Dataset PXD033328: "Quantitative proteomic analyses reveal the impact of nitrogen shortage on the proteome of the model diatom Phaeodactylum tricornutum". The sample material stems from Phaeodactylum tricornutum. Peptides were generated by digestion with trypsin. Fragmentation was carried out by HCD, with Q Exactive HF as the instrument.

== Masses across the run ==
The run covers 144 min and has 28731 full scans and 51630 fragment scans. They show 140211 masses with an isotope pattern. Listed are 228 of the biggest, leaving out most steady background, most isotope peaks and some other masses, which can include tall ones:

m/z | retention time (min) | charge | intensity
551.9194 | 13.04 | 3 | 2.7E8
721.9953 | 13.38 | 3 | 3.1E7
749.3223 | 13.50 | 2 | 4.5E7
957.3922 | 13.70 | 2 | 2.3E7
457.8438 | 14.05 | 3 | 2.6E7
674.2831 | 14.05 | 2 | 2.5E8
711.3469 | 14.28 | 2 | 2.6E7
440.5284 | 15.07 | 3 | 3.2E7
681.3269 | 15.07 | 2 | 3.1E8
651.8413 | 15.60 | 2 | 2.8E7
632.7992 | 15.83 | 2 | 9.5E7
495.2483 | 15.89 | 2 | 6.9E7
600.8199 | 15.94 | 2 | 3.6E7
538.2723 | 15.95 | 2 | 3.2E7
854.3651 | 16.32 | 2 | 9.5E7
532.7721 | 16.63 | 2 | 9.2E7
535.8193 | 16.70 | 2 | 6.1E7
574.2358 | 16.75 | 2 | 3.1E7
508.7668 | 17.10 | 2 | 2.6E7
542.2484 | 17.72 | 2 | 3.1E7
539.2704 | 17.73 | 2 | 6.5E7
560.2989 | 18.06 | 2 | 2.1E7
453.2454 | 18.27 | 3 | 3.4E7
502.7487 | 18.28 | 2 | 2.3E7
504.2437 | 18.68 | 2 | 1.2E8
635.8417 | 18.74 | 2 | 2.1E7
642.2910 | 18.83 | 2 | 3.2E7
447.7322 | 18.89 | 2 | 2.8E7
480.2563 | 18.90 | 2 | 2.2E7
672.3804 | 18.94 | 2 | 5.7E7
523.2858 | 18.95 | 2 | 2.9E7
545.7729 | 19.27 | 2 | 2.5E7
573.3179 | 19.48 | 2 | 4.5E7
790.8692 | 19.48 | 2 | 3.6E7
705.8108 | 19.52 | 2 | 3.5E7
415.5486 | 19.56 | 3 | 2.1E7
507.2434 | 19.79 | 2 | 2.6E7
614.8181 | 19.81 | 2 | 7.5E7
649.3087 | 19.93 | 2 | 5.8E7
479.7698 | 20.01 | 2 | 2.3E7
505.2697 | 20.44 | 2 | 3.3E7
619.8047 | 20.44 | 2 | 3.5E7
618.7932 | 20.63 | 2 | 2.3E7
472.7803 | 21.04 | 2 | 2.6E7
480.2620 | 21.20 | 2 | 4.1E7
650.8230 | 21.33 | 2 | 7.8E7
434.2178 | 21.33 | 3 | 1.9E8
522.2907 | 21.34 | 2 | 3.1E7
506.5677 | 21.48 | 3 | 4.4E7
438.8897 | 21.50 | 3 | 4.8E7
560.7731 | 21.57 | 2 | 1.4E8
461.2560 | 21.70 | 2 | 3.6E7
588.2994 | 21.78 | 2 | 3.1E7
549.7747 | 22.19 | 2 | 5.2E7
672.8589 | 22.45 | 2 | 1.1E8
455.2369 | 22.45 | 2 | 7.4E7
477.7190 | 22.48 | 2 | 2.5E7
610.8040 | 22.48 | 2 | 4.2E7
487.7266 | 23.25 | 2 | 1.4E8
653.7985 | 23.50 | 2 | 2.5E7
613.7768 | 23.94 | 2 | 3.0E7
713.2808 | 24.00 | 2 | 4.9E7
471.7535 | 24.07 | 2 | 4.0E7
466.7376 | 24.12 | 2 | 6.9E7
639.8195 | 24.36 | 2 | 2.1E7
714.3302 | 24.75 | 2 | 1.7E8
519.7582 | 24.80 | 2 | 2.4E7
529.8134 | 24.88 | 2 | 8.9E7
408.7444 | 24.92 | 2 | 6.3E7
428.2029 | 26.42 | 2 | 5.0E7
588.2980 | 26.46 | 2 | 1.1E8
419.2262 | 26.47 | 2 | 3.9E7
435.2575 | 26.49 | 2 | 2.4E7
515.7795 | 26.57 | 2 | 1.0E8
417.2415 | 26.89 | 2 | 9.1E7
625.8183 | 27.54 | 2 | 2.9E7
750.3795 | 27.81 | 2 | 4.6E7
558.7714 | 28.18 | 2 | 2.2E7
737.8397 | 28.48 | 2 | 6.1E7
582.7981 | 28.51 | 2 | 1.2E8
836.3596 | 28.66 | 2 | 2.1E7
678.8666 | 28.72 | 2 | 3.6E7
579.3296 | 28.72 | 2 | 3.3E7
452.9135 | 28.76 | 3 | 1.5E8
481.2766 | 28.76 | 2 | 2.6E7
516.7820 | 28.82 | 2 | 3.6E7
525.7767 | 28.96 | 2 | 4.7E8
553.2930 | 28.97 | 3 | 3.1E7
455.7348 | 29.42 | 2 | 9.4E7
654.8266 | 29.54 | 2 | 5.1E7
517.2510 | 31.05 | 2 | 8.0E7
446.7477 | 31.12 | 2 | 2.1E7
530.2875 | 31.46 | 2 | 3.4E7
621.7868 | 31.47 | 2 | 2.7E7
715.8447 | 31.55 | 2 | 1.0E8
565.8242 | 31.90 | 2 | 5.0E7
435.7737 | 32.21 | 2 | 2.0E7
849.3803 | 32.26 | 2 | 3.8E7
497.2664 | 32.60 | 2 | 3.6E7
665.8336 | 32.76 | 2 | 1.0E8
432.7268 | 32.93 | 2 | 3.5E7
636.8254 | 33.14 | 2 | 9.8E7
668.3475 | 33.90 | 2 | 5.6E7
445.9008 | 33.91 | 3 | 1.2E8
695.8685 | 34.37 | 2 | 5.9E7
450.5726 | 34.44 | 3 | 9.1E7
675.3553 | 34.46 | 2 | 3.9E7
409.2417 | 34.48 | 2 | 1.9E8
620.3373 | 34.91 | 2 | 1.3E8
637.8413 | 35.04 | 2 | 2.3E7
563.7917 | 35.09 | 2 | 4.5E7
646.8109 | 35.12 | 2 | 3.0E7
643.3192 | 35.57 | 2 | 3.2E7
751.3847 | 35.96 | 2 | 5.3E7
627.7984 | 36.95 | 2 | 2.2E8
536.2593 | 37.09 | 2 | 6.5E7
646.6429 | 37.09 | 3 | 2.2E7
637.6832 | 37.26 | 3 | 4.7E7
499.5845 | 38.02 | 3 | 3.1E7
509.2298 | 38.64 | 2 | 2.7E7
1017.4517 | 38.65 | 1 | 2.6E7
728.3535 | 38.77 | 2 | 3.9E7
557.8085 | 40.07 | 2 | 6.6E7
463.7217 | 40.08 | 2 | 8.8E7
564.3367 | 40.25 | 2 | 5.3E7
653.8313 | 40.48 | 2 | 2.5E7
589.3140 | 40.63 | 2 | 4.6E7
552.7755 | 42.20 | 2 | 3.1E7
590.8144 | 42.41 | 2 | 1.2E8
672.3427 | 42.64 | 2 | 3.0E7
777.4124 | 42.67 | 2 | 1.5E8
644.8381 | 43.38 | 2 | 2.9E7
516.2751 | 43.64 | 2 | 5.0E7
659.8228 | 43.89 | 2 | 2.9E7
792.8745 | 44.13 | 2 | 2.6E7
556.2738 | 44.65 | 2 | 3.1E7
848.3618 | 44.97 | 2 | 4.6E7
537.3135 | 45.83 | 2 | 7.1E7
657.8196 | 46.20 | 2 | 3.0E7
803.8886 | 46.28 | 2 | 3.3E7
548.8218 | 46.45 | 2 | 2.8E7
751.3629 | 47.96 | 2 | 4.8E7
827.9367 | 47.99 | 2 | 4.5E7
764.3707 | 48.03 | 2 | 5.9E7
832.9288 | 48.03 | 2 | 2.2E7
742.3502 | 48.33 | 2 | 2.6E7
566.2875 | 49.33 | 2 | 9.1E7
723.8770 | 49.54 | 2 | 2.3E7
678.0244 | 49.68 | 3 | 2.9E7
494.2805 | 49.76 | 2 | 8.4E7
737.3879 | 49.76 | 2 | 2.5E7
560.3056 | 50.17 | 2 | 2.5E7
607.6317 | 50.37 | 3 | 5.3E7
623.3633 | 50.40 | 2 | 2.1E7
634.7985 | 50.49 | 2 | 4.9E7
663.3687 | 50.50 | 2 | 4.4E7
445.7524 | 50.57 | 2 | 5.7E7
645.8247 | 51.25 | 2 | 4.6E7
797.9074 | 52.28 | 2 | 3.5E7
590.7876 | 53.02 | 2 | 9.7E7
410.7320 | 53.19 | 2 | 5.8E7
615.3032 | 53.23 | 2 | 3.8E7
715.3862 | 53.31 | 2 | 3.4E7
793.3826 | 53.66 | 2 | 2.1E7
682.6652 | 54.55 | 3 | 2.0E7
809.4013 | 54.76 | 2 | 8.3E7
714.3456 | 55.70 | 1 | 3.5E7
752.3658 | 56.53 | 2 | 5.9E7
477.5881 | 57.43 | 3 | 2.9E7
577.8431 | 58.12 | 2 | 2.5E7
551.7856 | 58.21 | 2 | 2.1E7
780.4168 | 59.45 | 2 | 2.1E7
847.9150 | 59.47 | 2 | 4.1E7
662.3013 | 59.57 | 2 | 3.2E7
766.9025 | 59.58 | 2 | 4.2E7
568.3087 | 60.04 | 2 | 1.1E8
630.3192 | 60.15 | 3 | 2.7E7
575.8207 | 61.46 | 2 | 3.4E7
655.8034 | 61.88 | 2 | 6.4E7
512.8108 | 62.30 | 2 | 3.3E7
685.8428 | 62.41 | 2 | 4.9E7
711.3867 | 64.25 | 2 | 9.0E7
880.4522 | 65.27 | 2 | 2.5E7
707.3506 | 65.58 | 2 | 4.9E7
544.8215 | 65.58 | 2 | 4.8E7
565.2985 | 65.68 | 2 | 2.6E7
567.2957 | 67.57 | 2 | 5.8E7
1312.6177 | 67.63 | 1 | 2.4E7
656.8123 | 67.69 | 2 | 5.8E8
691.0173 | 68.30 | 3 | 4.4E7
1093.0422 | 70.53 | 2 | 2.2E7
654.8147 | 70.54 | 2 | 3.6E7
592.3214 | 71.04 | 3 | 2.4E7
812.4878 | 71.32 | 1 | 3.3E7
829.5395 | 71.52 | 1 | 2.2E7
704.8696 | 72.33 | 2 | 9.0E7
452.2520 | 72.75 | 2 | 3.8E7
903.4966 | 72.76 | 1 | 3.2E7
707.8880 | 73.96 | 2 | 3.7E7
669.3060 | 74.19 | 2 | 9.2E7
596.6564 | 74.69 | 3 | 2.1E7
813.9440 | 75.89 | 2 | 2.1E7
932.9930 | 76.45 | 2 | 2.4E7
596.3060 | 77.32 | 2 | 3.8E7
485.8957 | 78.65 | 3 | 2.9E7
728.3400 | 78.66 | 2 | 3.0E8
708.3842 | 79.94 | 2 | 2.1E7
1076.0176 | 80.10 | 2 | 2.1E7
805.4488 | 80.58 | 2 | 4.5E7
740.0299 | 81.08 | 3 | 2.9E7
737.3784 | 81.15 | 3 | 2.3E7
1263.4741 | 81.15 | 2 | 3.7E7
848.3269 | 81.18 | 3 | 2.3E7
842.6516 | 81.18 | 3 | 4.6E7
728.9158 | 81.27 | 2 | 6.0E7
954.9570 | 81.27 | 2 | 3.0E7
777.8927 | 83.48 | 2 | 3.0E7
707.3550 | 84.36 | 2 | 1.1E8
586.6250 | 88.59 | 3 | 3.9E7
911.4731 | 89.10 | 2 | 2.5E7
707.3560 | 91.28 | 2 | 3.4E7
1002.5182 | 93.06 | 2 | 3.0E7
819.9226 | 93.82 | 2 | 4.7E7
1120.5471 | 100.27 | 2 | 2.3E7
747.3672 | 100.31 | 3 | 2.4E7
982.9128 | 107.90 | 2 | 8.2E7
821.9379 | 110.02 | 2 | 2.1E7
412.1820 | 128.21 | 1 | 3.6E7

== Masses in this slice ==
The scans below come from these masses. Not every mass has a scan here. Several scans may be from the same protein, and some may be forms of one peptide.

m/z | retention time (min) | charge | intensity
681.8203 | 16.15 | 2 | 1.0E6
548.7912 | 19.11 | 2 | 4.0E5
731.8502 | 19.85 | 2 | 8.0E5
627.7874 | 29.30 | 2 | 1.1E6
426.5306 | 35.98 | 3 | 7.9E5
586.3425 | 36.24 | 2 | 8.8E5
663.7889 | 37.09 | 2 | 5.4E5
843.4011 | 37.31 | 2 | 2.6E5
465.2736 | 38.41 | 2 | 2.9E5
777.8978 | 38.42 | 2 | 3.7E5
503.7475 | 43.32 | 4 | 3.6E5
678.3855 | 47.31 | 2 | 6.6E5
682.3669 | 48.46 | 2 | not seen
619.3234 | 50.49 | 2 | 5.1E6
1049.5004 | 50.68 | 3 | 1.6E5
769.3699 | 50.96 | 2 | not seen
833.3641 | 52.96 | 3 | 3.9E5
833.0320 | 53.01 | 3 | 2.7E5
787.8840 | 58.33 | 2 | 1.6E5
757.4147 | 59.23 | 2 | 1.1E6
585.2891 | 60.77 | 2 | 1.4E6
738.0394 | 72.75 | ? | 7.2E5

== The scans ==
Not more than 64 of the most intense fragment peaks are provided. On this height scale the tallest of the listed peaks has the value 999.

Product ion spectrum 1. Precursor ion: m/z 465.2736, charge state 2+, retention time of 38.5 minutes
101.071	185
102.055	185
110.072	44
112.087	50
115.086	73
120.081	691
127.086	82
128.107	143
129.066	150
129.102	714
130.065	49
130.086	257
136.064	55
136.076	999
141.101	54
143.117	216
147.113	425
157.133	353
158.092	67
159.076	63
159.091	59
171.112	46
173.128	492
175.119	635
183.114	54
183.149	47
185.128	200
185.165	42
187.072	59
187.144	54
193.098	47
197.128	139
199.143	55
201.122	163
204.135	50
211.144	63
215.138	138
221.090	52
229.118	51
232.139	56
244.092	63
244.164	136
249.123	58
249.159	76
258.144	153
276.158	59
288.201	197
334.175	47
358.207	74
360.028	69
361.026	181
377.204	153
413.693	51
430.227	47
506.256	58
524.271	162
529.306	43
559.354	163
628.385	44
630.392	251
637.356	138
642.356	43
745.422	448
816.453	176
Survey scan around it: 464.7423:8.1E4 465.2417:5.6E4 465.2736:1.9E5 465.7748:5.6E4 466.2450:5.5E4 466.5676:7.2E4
Call: LADATLLGR (secure)
Identified fragments:
  112.087 imm R-NH3
  157.133 a2
  158.092 y1-NH3
  175.119 y1
  185.128 b2
  232.139 y2
  559.354 y5
  630.392 y6
  745.422 y7
  816.453 y8

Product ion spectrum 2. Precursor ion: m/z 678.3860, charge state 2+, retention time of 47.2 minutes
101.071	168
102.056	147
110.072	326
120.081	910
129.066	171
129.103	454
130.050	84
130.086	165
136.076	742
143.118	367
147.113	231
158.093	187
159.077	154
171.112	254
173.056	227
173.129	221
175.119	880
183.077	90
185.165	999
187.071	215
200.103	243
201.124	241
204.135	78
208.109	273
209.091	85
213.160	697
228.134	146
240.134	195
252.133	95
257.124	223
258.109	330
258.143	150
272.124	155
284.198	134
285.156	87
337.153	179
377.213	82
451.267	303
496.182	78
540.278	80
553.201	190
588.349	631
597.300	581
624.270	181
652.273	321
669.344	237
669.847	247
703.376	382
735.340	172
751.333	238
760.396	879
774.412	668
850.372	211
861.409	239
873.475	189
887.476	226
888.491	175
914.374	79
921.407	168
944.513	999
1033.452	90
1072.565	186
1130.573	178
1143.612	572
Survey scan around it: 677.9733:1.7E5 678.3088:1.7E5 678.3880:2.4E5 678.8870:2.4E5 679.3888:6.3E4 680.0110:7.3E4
Call: VIAQGLADAATVAR (secure)
Identified fragments:
  101.071 imm Q
  158.093 y1-NH3
  175.119 y1
  185.165 a2
  213.160 b2
  257.124 int(AQG)
  258.109 int(ADA)
  284.198 b3
  451.267 b5-H2O
  588.349 y6
  703.376 y7
  774.412 y8
  944.513 y10
  1143.612 y12

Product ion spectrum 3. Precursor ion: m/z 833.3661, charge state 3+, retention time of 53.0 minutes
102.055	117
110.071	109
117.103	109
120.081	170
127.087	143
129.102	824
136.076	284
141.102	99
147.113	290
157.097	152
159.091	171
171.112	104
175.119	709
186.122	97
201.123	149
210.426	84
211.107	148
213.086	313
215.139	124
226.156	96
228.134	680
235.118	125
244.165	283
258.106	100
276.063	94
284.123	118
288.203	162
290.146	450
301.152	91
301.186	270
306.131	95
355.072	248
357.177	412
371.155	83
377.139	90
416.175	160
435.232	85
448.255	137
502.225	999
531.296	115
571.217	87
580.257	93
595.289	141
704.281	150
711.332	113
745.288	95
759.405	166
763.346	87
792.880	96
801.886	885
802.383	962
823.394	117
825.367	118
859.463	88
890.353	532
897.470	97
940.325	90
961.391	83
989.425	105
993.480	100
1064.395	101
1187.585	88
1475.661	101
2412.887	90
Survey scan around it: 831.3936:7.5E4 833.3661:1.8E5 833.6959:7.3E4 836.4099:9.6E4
Call: VQEVPHEGPM(ox)C(cam)DLVWSDPDDR picked at isotope +1 (probable)
Identified fragments:
  102.055 imm E
  110.071 imm H
  159.091 imm W
  175.119 y1
  211.107 b2-NH3
  228.134 b2
  284.123 int(EGP)
  290.146 y2
  357.177 b3
  502.225 y4
  704.281 y6
  890.353 y7
  989.425 y8

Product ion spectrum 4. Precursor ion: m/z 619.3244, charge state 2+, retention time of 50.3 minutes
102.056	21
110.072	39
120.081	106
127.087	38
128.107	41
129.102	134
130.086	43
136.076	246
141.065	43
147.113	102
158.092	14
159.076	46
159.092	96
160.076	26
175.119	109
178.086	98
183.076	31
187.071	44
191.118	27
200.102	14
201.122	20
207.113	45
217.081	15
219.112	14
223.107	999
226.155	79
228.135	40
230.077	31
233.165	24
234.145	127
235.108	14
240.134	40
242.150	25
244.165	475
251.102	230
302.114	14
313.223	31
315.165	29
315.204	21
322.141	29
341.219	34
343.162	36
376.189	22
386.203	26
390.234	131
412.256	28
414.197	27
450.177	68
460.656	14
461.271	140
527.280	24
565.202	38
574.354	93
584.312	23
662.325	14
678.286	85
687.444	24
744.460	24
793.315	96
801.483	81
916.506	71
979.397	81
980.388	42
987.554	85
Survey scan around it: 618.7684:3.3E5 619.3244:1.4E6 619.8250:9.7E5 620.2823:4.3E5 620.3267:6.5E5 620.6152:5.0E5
Call: SYADGGLLAGVSK (secure)
Identified fragments:
  129.102 y1-H2O
  130.086 y1-NH3
  136.076 imm Y
  147.113 y1
  159.076 int(AD-CO)
  187.071 int(AD)
  207.113 int(YA-CO)
  223.107 a2
  228.135 int(GGL)
  230.077 int(DGG)
  234.145 y2
  235.108 int(YA)
  242.150 int(LAG)
  251.102 b2
  315.165 int(AGVS)
  315.204 y3-H2O
  322.141 b3
  341.219 int(GGLL)
  343.162 int(DGGL)
  390.234 y4
  461.271 y5
  574.354 y6
  687.444 y7
  744.460 y8
  801.483 y9
  916.506 y10
  987.554 y11

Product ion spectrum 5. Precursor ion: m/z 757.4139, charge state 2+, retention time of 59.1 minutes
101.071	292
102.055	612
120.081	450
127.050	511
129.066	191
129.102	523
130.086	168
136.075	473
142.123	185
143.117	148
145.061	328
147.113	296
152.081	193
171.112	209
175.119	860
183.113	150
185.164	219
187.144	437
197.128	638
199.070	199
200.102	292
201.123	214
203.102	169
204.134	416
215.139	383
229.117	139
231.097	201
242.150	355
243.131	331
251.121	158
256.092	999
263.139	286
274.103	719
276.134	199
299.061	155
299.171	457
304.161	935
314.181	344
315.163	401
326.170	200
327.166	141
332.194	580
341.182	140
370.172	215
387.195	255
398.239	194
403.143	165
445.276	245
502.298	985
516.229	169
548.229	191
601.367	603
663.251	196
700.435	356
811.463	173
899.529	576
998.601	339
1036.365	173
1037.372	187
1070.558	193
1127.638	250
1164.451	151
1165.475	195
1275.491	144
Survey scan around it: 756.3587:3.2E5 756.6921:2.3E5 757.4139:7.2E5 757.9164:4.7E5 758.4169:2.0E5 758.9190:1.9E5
Call: GSEIEVAQVVGIQGK (secure)
Identified fragments:
  101.071 imm Q
  102.055 imm E
  127.050 b2-H2O
  129.102 y1-H2O
  130.086 y1-NH3
  145.061 b2
  147.113 y1
  204.134 y2
  256.092 b3-H2O
  274.103 b3
  299.171 int(VAQ)
  314.181 y3-H2O
  315.163 y3-NH3
  332.194 y3
  398.239 int(VAQV)
  445.276 y4
  502.298 y5
  516.229 b5
  601.367 y6
  700.435 y7
  811.463 y8-NH3
  899.529 y9
  998.601 y10
  1127.638 y11

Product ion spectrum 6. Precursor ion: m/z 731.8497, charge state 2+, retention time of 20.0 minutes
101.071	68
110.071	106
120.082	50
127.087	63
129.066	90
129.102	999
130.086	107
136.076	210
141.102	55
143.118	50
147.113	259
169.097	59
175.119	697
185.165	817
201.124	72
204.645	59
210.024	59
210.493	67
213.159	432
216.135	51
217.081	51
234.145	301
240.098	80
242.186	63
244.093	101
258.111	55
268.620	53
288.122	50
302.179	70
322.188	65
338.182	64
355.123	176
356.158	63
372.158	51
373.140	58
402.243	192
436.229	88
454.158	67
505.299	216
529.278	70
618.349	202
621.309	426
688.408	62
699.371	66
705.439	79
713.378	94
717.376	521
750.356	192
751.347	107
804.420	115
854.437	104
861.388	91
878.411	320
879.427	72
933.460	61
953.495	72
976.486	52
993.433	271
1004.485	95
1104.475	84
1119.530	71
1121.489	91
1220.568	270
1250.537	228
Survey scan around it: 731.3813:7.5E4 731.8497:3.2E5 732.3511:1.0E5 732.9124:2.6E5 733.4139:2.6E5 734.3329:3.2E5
Call: VLEQDQEGQNFR (secure)
Identified fragments:
  101.071 imm Q
  120.082 imm F
  175.119 y1
  185.165 a2
  213.159 b2
  322.188 y2
  436.229 y3
  621.309 y5
  750.356 y6
  861.388 y7-NH3
  878.411 y7
  993.433 y8
  1104.475 y9-NH3
  1121.489 y9
  1250.537 y10

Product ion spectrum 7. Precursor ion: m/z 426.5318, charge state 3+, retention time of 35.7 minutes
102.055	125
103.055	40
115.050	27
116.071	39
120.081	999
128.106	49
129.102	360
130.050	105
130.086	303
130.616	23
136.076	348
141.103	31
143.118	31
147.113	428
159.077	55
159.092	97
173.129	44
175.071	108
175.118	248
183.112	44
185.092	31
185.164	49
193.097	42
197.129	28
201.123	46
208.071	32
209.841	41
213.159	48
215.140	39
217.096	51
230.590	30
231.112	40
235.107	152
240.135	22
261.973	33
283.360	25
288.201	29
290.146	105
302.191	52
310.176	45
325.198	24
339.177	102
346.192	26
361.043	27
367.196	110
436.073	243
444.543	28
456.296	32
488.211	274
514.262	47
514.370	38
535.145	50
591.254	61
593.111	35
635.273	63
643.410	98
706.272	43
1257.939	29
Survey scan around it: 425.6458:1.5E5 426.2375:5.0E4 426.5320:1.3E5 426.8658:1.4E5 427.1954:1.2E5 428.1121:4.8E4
Call: SREDFEFGYK (secure)
Identified fragments:
  102.055 imm E
  120.081 imm F
  129.102 y1-H2O
  130.086 y1-NH3
  136.076 imm Y
  147.113 y1
  310.176 y2
  367.196 y3
  488.211 b4
  514.262 y4
  635.273 b5

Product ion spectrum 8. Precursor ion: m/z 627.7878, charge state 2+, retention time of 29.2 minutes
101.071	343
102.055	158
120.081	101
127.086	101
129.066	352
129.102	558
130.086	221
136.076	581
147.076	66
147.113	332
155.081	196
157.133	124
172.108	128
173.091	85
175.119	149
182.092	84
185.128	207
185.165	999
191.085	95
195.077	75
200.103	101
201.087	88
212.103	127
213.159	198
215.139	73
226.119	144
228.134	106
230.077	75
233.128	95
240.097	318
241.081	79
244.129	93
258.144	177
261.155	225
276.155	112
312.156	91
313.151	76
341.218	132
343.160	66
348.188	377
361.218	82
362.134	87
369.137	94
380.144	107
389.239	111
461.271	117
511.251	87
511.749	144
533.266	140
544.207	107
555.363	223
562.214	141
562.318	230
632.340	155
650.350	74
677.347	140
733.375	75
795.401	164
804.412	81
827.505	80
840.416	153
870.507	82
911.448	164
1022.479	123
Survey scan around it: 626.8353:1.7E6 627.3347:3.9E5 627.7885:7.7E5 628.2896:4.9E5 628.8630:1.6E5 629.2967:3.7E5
Call: EQEAM(ox)NFLEK (probable)
Identified fragments:
  101.071 imm Q
  102.055 a1
  120.081 imm F
  129.102 y1-H2O
  130.086 y1-NH3
  147.113 y1
  240.097 b2-H2O
  241.081 b2-NH3
  258.144 y2-H2O
  276.155 y2
  369.137 b3-H2O
  389.239 y3
  632.340 y5-H2O
  650.350 y5

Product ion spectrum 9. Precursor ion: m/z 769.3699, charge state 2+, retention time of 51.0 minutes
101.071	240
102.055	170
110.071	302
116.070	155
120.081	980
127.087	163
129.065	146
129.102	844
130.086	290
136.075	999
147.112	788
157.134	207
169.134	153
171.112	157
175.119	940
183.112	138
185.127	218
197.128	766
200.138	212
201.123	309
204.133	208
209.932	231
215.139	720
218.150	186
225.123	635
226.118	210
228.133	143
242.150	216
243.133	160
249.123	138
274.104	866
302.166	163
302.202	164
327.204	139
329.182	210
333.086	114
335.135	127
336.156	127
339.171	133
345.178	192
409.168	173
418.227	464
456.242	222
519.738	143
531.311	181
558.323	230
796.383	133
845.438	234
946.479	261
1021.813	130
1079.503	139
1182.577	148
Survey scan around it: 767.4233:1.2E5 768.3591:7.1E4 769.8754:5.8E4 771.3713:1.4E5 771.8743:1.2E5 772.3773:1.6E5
Call: ELDSFTDAQIAEAK (probable)
Identified fragments:
  101.071 imm Q
  102.055 a1
  120.081 imm F
  129.102 y1-H2O
  130.086 y1-NH3
  147.112 y1
  200.138 y2-H2O
  201.123 y2-NH3
  215.139 a2
  218.150 y2
  225.123 b2-H2O
  243.133 b2
  329.182 y3-H2O
  336.156 int(SFT)
  418.227 y4
  531.311 y5
  845.438 y8
  946.479 y9

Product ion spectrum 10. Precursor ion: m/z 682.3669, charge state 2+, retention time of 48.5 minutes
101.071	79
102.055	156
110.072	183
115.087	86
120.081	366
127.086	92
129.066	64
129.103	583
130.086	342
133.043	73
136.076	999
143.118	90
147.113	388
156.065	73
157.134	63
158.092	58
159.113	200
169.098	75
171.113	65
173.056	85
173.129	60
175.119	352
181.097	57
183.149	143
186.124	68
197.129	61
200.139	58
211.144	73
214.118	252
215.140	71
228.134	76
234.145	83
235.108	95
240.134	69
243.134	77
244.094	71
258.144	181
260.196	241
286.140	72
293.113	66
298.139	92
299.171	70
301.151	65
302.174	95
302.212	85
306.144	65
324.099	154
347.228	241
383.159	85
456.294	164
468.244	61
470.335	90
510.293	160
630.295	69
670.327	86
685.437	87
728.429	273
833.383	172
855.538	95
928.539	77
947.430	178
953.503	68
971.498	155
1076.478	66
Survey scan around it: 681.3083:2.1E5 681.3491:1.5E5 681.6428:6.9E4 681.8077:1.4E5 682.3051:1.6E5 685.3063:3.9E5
Call: AAYESIGGGSPILK picked at isotope +1 (probable)
Identified fragments:
  102.055 imm E
  115.087 a2
  129.103 y1-H2O
  130.086 y1-NH3
  136.076 imm Y
  147.113 y1
  228.134 int(IGG)
  240.134 int(SIG-H2O)
  258.144 int(SIG)
  260.196 y2
  306.144 b3
  470.335 y4
  728.429 y8
  928.539 y10

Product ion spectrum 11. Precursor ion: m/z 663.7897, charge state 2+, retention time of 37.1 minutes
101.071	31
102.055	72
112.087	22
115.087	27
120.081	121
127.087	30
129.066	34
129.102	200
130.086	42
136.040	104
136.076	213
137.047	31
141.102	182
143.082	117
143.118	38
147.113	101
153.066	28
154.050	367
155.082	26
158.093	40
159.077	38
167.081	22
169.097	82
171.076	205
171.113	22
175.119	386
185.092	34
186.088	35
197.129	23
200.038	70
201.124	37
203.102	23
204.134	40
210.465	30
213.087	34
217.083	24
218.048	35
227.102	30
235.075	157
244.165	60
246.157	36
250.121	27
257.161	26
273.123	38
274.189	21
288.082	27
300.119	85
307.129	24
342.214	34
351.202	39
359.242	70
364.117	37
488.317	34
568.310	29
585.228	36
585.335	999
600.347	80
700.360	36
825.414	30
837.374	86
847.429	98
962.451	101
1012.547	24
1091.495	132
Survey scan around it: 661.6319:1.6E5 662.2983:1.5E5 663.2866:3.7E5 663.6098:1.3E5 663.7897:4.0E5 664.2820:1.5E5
Call: SM(ox)EDFDPEIAR picked at isotope +1 (secure)
Identified fragments:
  102.055 imm E
  112.087 imm R-NH3
  120.081 imm F
  158.093 y1-NH3
  171.076 b2-CH4SO
  175.119 y1
  185.092 int(DP-CO)
  213.087 int(DP)
  227.102 int(PE)
  235.075 b2
  246.157 y2
  300.119 b3-CH4SO
  342.214 y3-NH3
  359.242 y3
  364.117 b3
  568.310 y5-NH3
  585.335 y5
  700.360 y6
  847.429 y7
  962.451 y8
  1091.495 y9

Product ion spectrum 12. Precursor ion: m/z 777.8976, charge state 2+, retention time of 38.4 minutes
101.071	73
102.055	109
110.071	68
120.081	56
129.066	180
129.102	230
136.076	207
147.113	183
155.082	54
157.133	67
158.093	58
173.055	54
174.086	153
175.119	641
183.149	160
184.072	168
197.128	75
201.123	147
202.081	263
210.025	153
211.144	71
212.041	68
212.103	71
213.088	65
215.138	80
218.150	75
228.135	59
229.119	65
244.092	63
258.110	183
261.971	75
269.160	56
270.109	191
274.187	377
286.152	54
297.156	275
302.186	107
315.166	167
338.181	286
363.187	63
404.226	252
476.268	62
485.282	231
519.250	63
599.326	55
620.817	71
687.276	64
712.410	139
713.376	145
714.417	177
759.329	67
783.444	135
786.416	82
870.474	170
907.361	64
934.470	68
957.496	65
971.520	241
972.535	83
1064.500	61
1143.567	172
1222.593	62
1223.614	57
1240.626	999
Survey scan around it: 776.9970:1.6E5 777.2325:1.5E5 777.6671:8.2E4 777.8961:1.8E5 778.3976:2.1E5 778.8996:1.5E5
Call: NSIPGDTSALNPGGVR (secure)
Identified fragments:
  155.082 int(PG)
  158.093 y1-NH3
  173.055 int(GD)
  174.086 a2
  175.119 y1
  183.149 int(IP-CO)
  184.072 b2-H2O
  201.123 int(SI)
  202.081 b2
  211.144 int(IP)
  212.103 int(NP)
  228.135 int(LN)
  270.109 int(PGD)
  274.187 y2
  297.156 b3-H2O
  315.166 b3
  485.282 y5
  599.326 y6
  620.817 y13^2
  712.410 y7
  783.444 y8
  870.474 y9
  971.520 y10
  1143.567 y12
  1223.614 y13-NH3
  1240.626 y13

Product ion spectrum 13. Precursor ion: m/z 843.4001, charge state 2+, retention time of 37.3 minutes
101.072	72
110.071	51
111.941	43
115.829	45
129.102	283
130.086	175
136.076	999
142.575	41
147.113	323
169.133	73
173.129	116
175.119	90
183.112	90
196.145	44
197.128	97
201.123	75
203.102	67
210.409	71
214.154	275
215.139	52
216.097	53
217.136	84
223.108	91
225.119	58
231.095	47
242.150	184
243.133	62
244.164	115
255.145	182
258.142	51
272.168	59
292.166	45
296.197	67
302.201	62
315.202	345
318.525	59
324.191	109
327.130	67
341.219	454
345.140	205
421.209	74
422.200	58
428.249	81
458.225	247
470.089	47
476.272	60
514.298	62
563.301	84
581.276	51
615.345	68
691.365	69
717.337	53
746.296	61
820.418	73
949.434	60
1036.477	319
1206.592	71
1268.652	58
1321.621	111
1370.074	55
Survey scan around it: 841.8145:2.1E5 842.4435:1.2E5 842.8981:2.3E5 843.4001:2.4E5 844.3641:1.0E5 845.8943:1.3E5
Call: LSYDGLSEEQSSEIK picked at isotope +1 (secure)
Identified fragments:
  101.072 imm Q
  129.102 y1-H2O
  130.086 y1-NH3
  136.076 imm Y
  147.113 y1
  173.129 a2
  183.112 b2-H2O
  201.123 b2
  327.130 int(EQS-H2O)
  345.140 int(EQS)
  476.272 y4
  563.301 y5
  691.365 y6
  820.418 y7
  949.434 y8
  1036.477 y9
  1206.592 y11
  1321.621 y12

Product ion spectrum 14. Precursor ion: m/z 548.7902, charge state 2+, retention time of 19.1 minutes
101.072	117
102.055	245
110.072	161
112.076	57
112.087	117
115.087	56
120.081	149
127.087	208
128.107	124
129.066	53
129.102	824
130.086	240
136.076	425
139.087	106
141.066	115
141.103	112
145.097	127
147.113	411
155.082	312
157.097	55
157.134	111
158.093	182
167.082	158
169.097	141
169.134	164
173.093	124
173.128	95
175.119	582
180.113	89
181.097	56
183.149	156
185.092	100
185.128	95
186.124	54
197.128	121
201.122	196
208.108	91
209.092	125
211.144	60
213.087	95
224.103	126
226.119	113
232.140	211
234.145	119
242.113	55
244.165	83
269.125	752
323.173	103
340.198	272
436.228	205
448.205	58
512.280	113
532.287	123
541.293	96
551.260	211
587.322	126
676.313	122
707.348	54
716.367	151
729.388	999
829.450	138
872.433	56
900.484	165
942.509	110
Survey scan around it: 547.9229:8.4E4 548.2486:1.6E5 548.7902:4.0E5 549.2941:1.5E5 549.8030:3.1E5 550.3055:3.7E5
Call: PGNVPLSAEGR (secure)
Identified fragments:
  102.055 imm E
  112.087 imm R-NH3
  127.087 a2
  155.082 b2
  158.093 y1-NH3
  175.119 y1
  232.140 y2
  269.125 b3
  729.388 y7
  942.509 y9

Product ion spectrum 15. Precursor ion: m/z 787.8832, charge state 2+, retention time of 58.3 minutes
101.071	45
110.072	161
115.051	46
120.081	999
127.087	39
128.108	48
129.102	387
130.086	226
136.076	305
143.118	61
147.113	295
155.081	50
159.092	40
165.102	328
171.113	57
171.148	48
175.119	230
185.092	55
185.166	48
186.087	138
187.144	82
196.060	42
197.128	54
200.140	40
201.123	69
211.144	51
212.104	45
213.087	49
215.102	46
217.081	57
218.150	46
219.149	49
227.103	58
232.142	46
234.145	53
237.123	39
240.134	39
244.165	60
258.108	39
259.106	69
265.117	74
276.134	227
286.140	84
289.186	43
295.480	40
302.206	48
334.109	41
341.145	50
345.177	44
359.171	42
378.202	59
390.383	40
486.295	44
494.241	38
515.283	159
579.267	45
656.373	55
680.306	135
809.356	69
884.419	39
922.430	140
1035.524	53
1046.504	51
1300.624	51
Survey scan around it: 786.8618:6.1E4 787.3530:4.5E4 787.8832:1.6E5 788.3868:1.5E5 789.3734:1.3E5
Call: FQTYLLETTDESK (secure)
Identified fragments:
  101.071 imm Q
  120.081 imm F
  129.102 y1-H2O
  130.086 y1-NH3
  136.076 imm Y
  147.113 y1
  217.081 int(TD)
  234.145 y2
  237.123 int(TY-CO)
  259.106 b2-NH3
  265.117 int(TY)
  276.134 b2
  345.177 y3-H2O
  359.171 b3-H2O
  378.202 int(TYL)
  579.267 y5
  680.306 y6
  809.356 y7
  922.430 y8
  1035.524 y9

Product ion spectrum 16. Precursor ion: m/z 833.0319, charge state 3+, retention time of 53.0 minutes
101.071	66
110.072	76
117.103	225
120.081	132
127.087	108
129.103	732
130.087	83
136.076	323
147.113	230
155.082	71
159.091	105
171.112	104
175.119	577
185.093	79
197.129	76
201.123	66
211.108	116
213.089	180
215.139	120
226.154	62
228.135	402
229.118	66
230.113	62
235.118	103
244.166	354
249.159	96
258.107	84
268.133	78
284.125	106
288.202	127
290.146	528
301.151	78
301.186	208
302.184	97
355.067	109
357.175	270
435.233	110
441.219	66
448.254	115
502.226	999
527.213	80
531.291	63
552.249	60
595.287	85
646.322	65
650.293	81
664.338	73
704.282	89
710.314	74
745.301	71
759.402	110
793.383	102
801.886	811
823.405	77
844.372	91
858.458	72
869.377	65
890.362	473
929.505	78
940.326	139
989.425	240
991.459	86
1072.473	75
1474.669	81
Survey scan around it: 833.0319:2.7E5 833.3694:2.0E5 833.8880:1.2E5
Call: VQEVPHEGPM(ox)C(cam)DLVWSDPDDR (probable)
Identified fragments:
  101.071 imm Q
  110.072 imm H
  159.091 imm W
  175.119 y1
  211.108 b2-NH3
  228.135 b2
  284.125 int(EGP)
  290.146 y2
  357.175 b3
  502.226 y4
  552.249 b10-NH3^2
  704.282 y6
  890.362 y7
  989.425 y8

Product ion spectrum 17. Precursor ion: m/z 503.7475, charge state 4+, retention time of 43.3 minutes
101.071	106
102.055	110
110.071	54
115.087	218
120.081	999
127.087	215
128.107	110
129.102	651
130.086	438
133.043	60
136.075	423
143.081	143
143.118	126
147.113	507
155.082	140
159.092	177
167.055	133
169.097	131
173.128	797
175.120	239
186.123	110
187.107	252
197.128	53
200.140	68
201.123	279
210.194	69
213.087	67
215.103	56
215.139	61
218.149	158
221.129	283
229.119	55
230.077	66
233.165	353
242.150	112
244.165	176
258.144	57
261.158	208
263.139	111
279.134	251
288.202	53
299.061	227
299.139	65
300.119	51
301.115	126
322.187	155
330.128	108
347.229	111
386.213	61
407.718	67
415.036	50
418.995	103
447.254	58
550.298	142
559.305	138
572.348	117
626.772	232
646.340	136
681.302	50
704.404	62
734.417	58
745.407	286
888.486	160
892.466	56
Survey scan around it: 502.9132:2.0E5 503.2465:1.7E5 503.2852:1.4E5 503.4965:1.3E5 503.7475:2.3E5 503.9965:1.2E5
Call: EWDYSRMRQIADSVGAK (favoured)
Identified fragments:
  101.071 imm Q
  102.055 a1
  129.102 y1-H2O
  130.086 y1-NH3
  136.075 imm Y
  147.113 y1
  159.092 imm W
  200.140 y2-H2O
  201.123 y2-NH3
  218.149 y2
  258.144 y3-NH3
  626.772 b9^2
  888.486 y9

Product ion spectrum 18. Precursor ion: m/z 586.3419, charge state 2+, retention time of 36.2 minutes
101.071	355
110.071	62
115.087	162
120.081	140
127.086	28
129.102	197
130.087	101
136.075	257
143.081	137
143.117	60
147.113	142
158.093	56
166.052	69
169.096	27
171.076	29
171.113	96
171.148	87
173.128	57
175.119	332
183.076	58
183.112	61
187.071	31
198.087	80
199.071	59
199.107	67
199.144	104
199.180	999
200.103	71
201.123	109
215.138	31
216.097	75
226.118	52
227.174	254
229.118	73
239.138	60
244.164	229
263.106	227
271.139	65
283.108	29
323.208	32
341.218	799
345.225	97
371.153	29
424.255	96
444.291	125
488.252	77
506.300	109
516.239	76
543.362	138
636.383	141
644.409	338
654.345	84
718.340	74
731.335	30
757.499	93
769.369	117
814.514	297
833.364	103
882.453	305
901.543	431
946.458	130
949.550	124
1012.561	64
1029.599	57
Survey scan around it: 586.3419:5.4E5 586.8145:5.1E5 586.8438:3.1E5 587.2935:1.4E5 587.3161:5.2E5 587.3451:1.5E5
Call: AAQSGLTVVAVR (secure)
Identified fragments:
  101.071 imm Q
  115.087 a2
  143.081 b2
  158.093 y1-NH3
  175.119 y1
  271.139 b3
  345.225 y3
  444.291 y4
  506.300 y10-H2O^2
  543.362 y5
  644.409 y6
  757.499 y7
  814.514 y8
  901.543 y9
  1012.561 y10-NH3
  1029.599 y10

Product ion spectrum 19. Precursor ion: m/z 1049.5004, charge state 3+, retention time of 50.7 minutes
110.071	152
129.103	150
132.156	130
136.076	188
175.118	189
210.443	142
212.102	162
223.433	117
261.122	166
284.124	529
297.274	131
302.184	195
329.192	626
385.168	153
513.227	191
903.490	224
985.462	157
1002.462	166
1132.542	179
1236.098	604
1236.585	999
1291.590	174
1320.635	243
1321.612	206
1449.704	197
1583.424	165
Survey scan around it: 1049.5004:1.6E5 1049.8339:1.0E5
Call: YPGETQPVGTLSTAASHETSNDATTSLTPGR (probable)
Identified fragments:
  110.071 imm H
  136.076 imm Y
  175.118 y1
  261.122 b2
  284.124 int(PGE)
  329.192 y3
  385.168 int(PGET)
  513.227 int(PGETQ)
  903.490 y9
  1002.462 y20^2
  1236.098 y25^2
  1320.635 y13

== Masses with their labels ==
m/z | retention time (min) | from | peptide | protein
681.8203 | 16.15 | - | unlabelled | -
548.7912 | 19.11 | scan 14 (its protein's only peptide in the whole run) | PGNVPLSAEGR | Probable methylthioribulose-1-phosphate dehydratase (B7GDY8) (rests on one peptide)
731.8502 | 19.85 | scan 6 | VLEQDQEGQNFR | Probable threonine--tRNA ligase, cytoplasmic (B5Y4R6)
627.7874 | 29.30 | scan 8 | EQEAM(ox)NFLEK | Proteasome alpha 1 subunit (B7FRJ8)
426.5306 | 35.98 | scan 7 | SREDFEFGYK | Uncharacterized protein (B7GCR7)
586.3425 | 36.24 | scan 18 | AAQSGLTVVAVR | Proteasome alpha 1 subunit (B7FRJ8)
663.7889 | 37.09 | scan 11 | SM(ox)EDFDPEIAR picked at isotope +1 | Serine hydroxymethyltransferase (A0A8J9X0T2)
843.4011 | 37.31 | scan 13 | LSYDGLSEEQSSEIK picked at isotope +1 | Uncharacterized protein (B7GCR7)
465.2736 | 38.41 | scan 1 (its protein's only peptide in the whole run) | LADATLLGR | 3-oxoacyl-[acyl-carrier-protein] reductase (A0A8J9SH80) (rests on one peptide)
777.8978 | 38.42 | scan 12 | NSIPGDTSALNPGGVR | Serine hydroxymethyltransferase (A0A8J9X0T2)
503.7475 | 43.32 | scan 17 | EWDYSRMRQIADSVGAK (uncertain) | Serine hydroxymethyltransferase (A0A8J9X0T2), if the peptide is right
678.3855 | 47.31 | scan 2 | VIAQGLADAATVAR | Probable threonine--tRNA ligase, cytoplasmic (B5Y4R6)
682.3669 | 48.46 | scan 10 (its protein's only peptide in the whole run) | AAYESIGGGSPILK picked at isotope +1 | Ferrochelatase (B7FXE4) (rests on one peptide)
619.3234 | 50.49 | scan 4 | SYADGGLLAGVSK | Uncharacterized protein (B7GCR7)
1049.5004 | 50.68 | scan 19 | YPGETQPVGTLSTAASHETSNDATTSLTPGR | Probable threonine--tRNA ligase, cytoplasmic (B5Y4R6)
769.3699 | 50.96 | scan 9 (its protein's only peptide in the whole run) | ELDSFTDAQIAEAK | Ferrochelatase (B7FXE4) (rests on one peptide)
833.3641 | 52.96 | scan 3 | VQEVPHEGPM(ox)C(cam)DLVWSDPDDR picked at isotope +1 | Serine/threonine-protein phosphatase (A0A8J9TDW4)
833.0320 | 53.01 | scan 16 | VQEVPHEGPM(ox)C(cam)DLVWSDPDDR | Serine/threonine-protein phosphatase (A0A8J9TDW4)
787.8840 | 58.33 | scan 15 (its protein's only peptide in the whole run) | FQTYLLETTDESK | Uncharacterized protein (A0A8J9SI15) (rests on one peptide)
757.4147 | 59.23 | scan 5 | GSEIEVAQVVGIQGK | Proteasome alpha 1 subunit (B7FRJ8)
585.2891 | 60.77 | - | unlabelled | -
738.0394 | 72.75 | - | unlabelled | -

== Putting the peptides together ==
- Scans 2, 6 and 19: 3 peptides of Probable threonine--tRNA ligase, cytoplasmic (PHATR_18524, B5Y4R6). These scans cover residues 31-61, 128-139 and 151-164 of its 766 residues.
- Scans 4, 7 and 13: 3 peptides of Uncharacterized protein (PHATRDRAFT_50051, B7GCR7). These scans cover residues 117-129 and 161-185 of its 206 residues.
- Scans 5, 8 and 18: 3 peptides of Proteasome alpha 1 subunit (PHATRDRAFT_53939, B7FRJ8). These scans cover residues 29-40, 169-178 and 209-223 of its 245 residues.
- Scans 9 and 10: 2 peptides of Ferrochelatase (PHATRDRAFT_45357, B7FXE4). These scans cover residues 144-157 and 266-279 of its 509 residues.
- Scans 11 and 12: 2 peptides of Serine hydroxymethyltransferase (PTTT1_LOCUS2029, A0A8J9X0T2). These scans cover residues 12-22 and 359-374 of its 464 residues. Scan 17 may belong here too.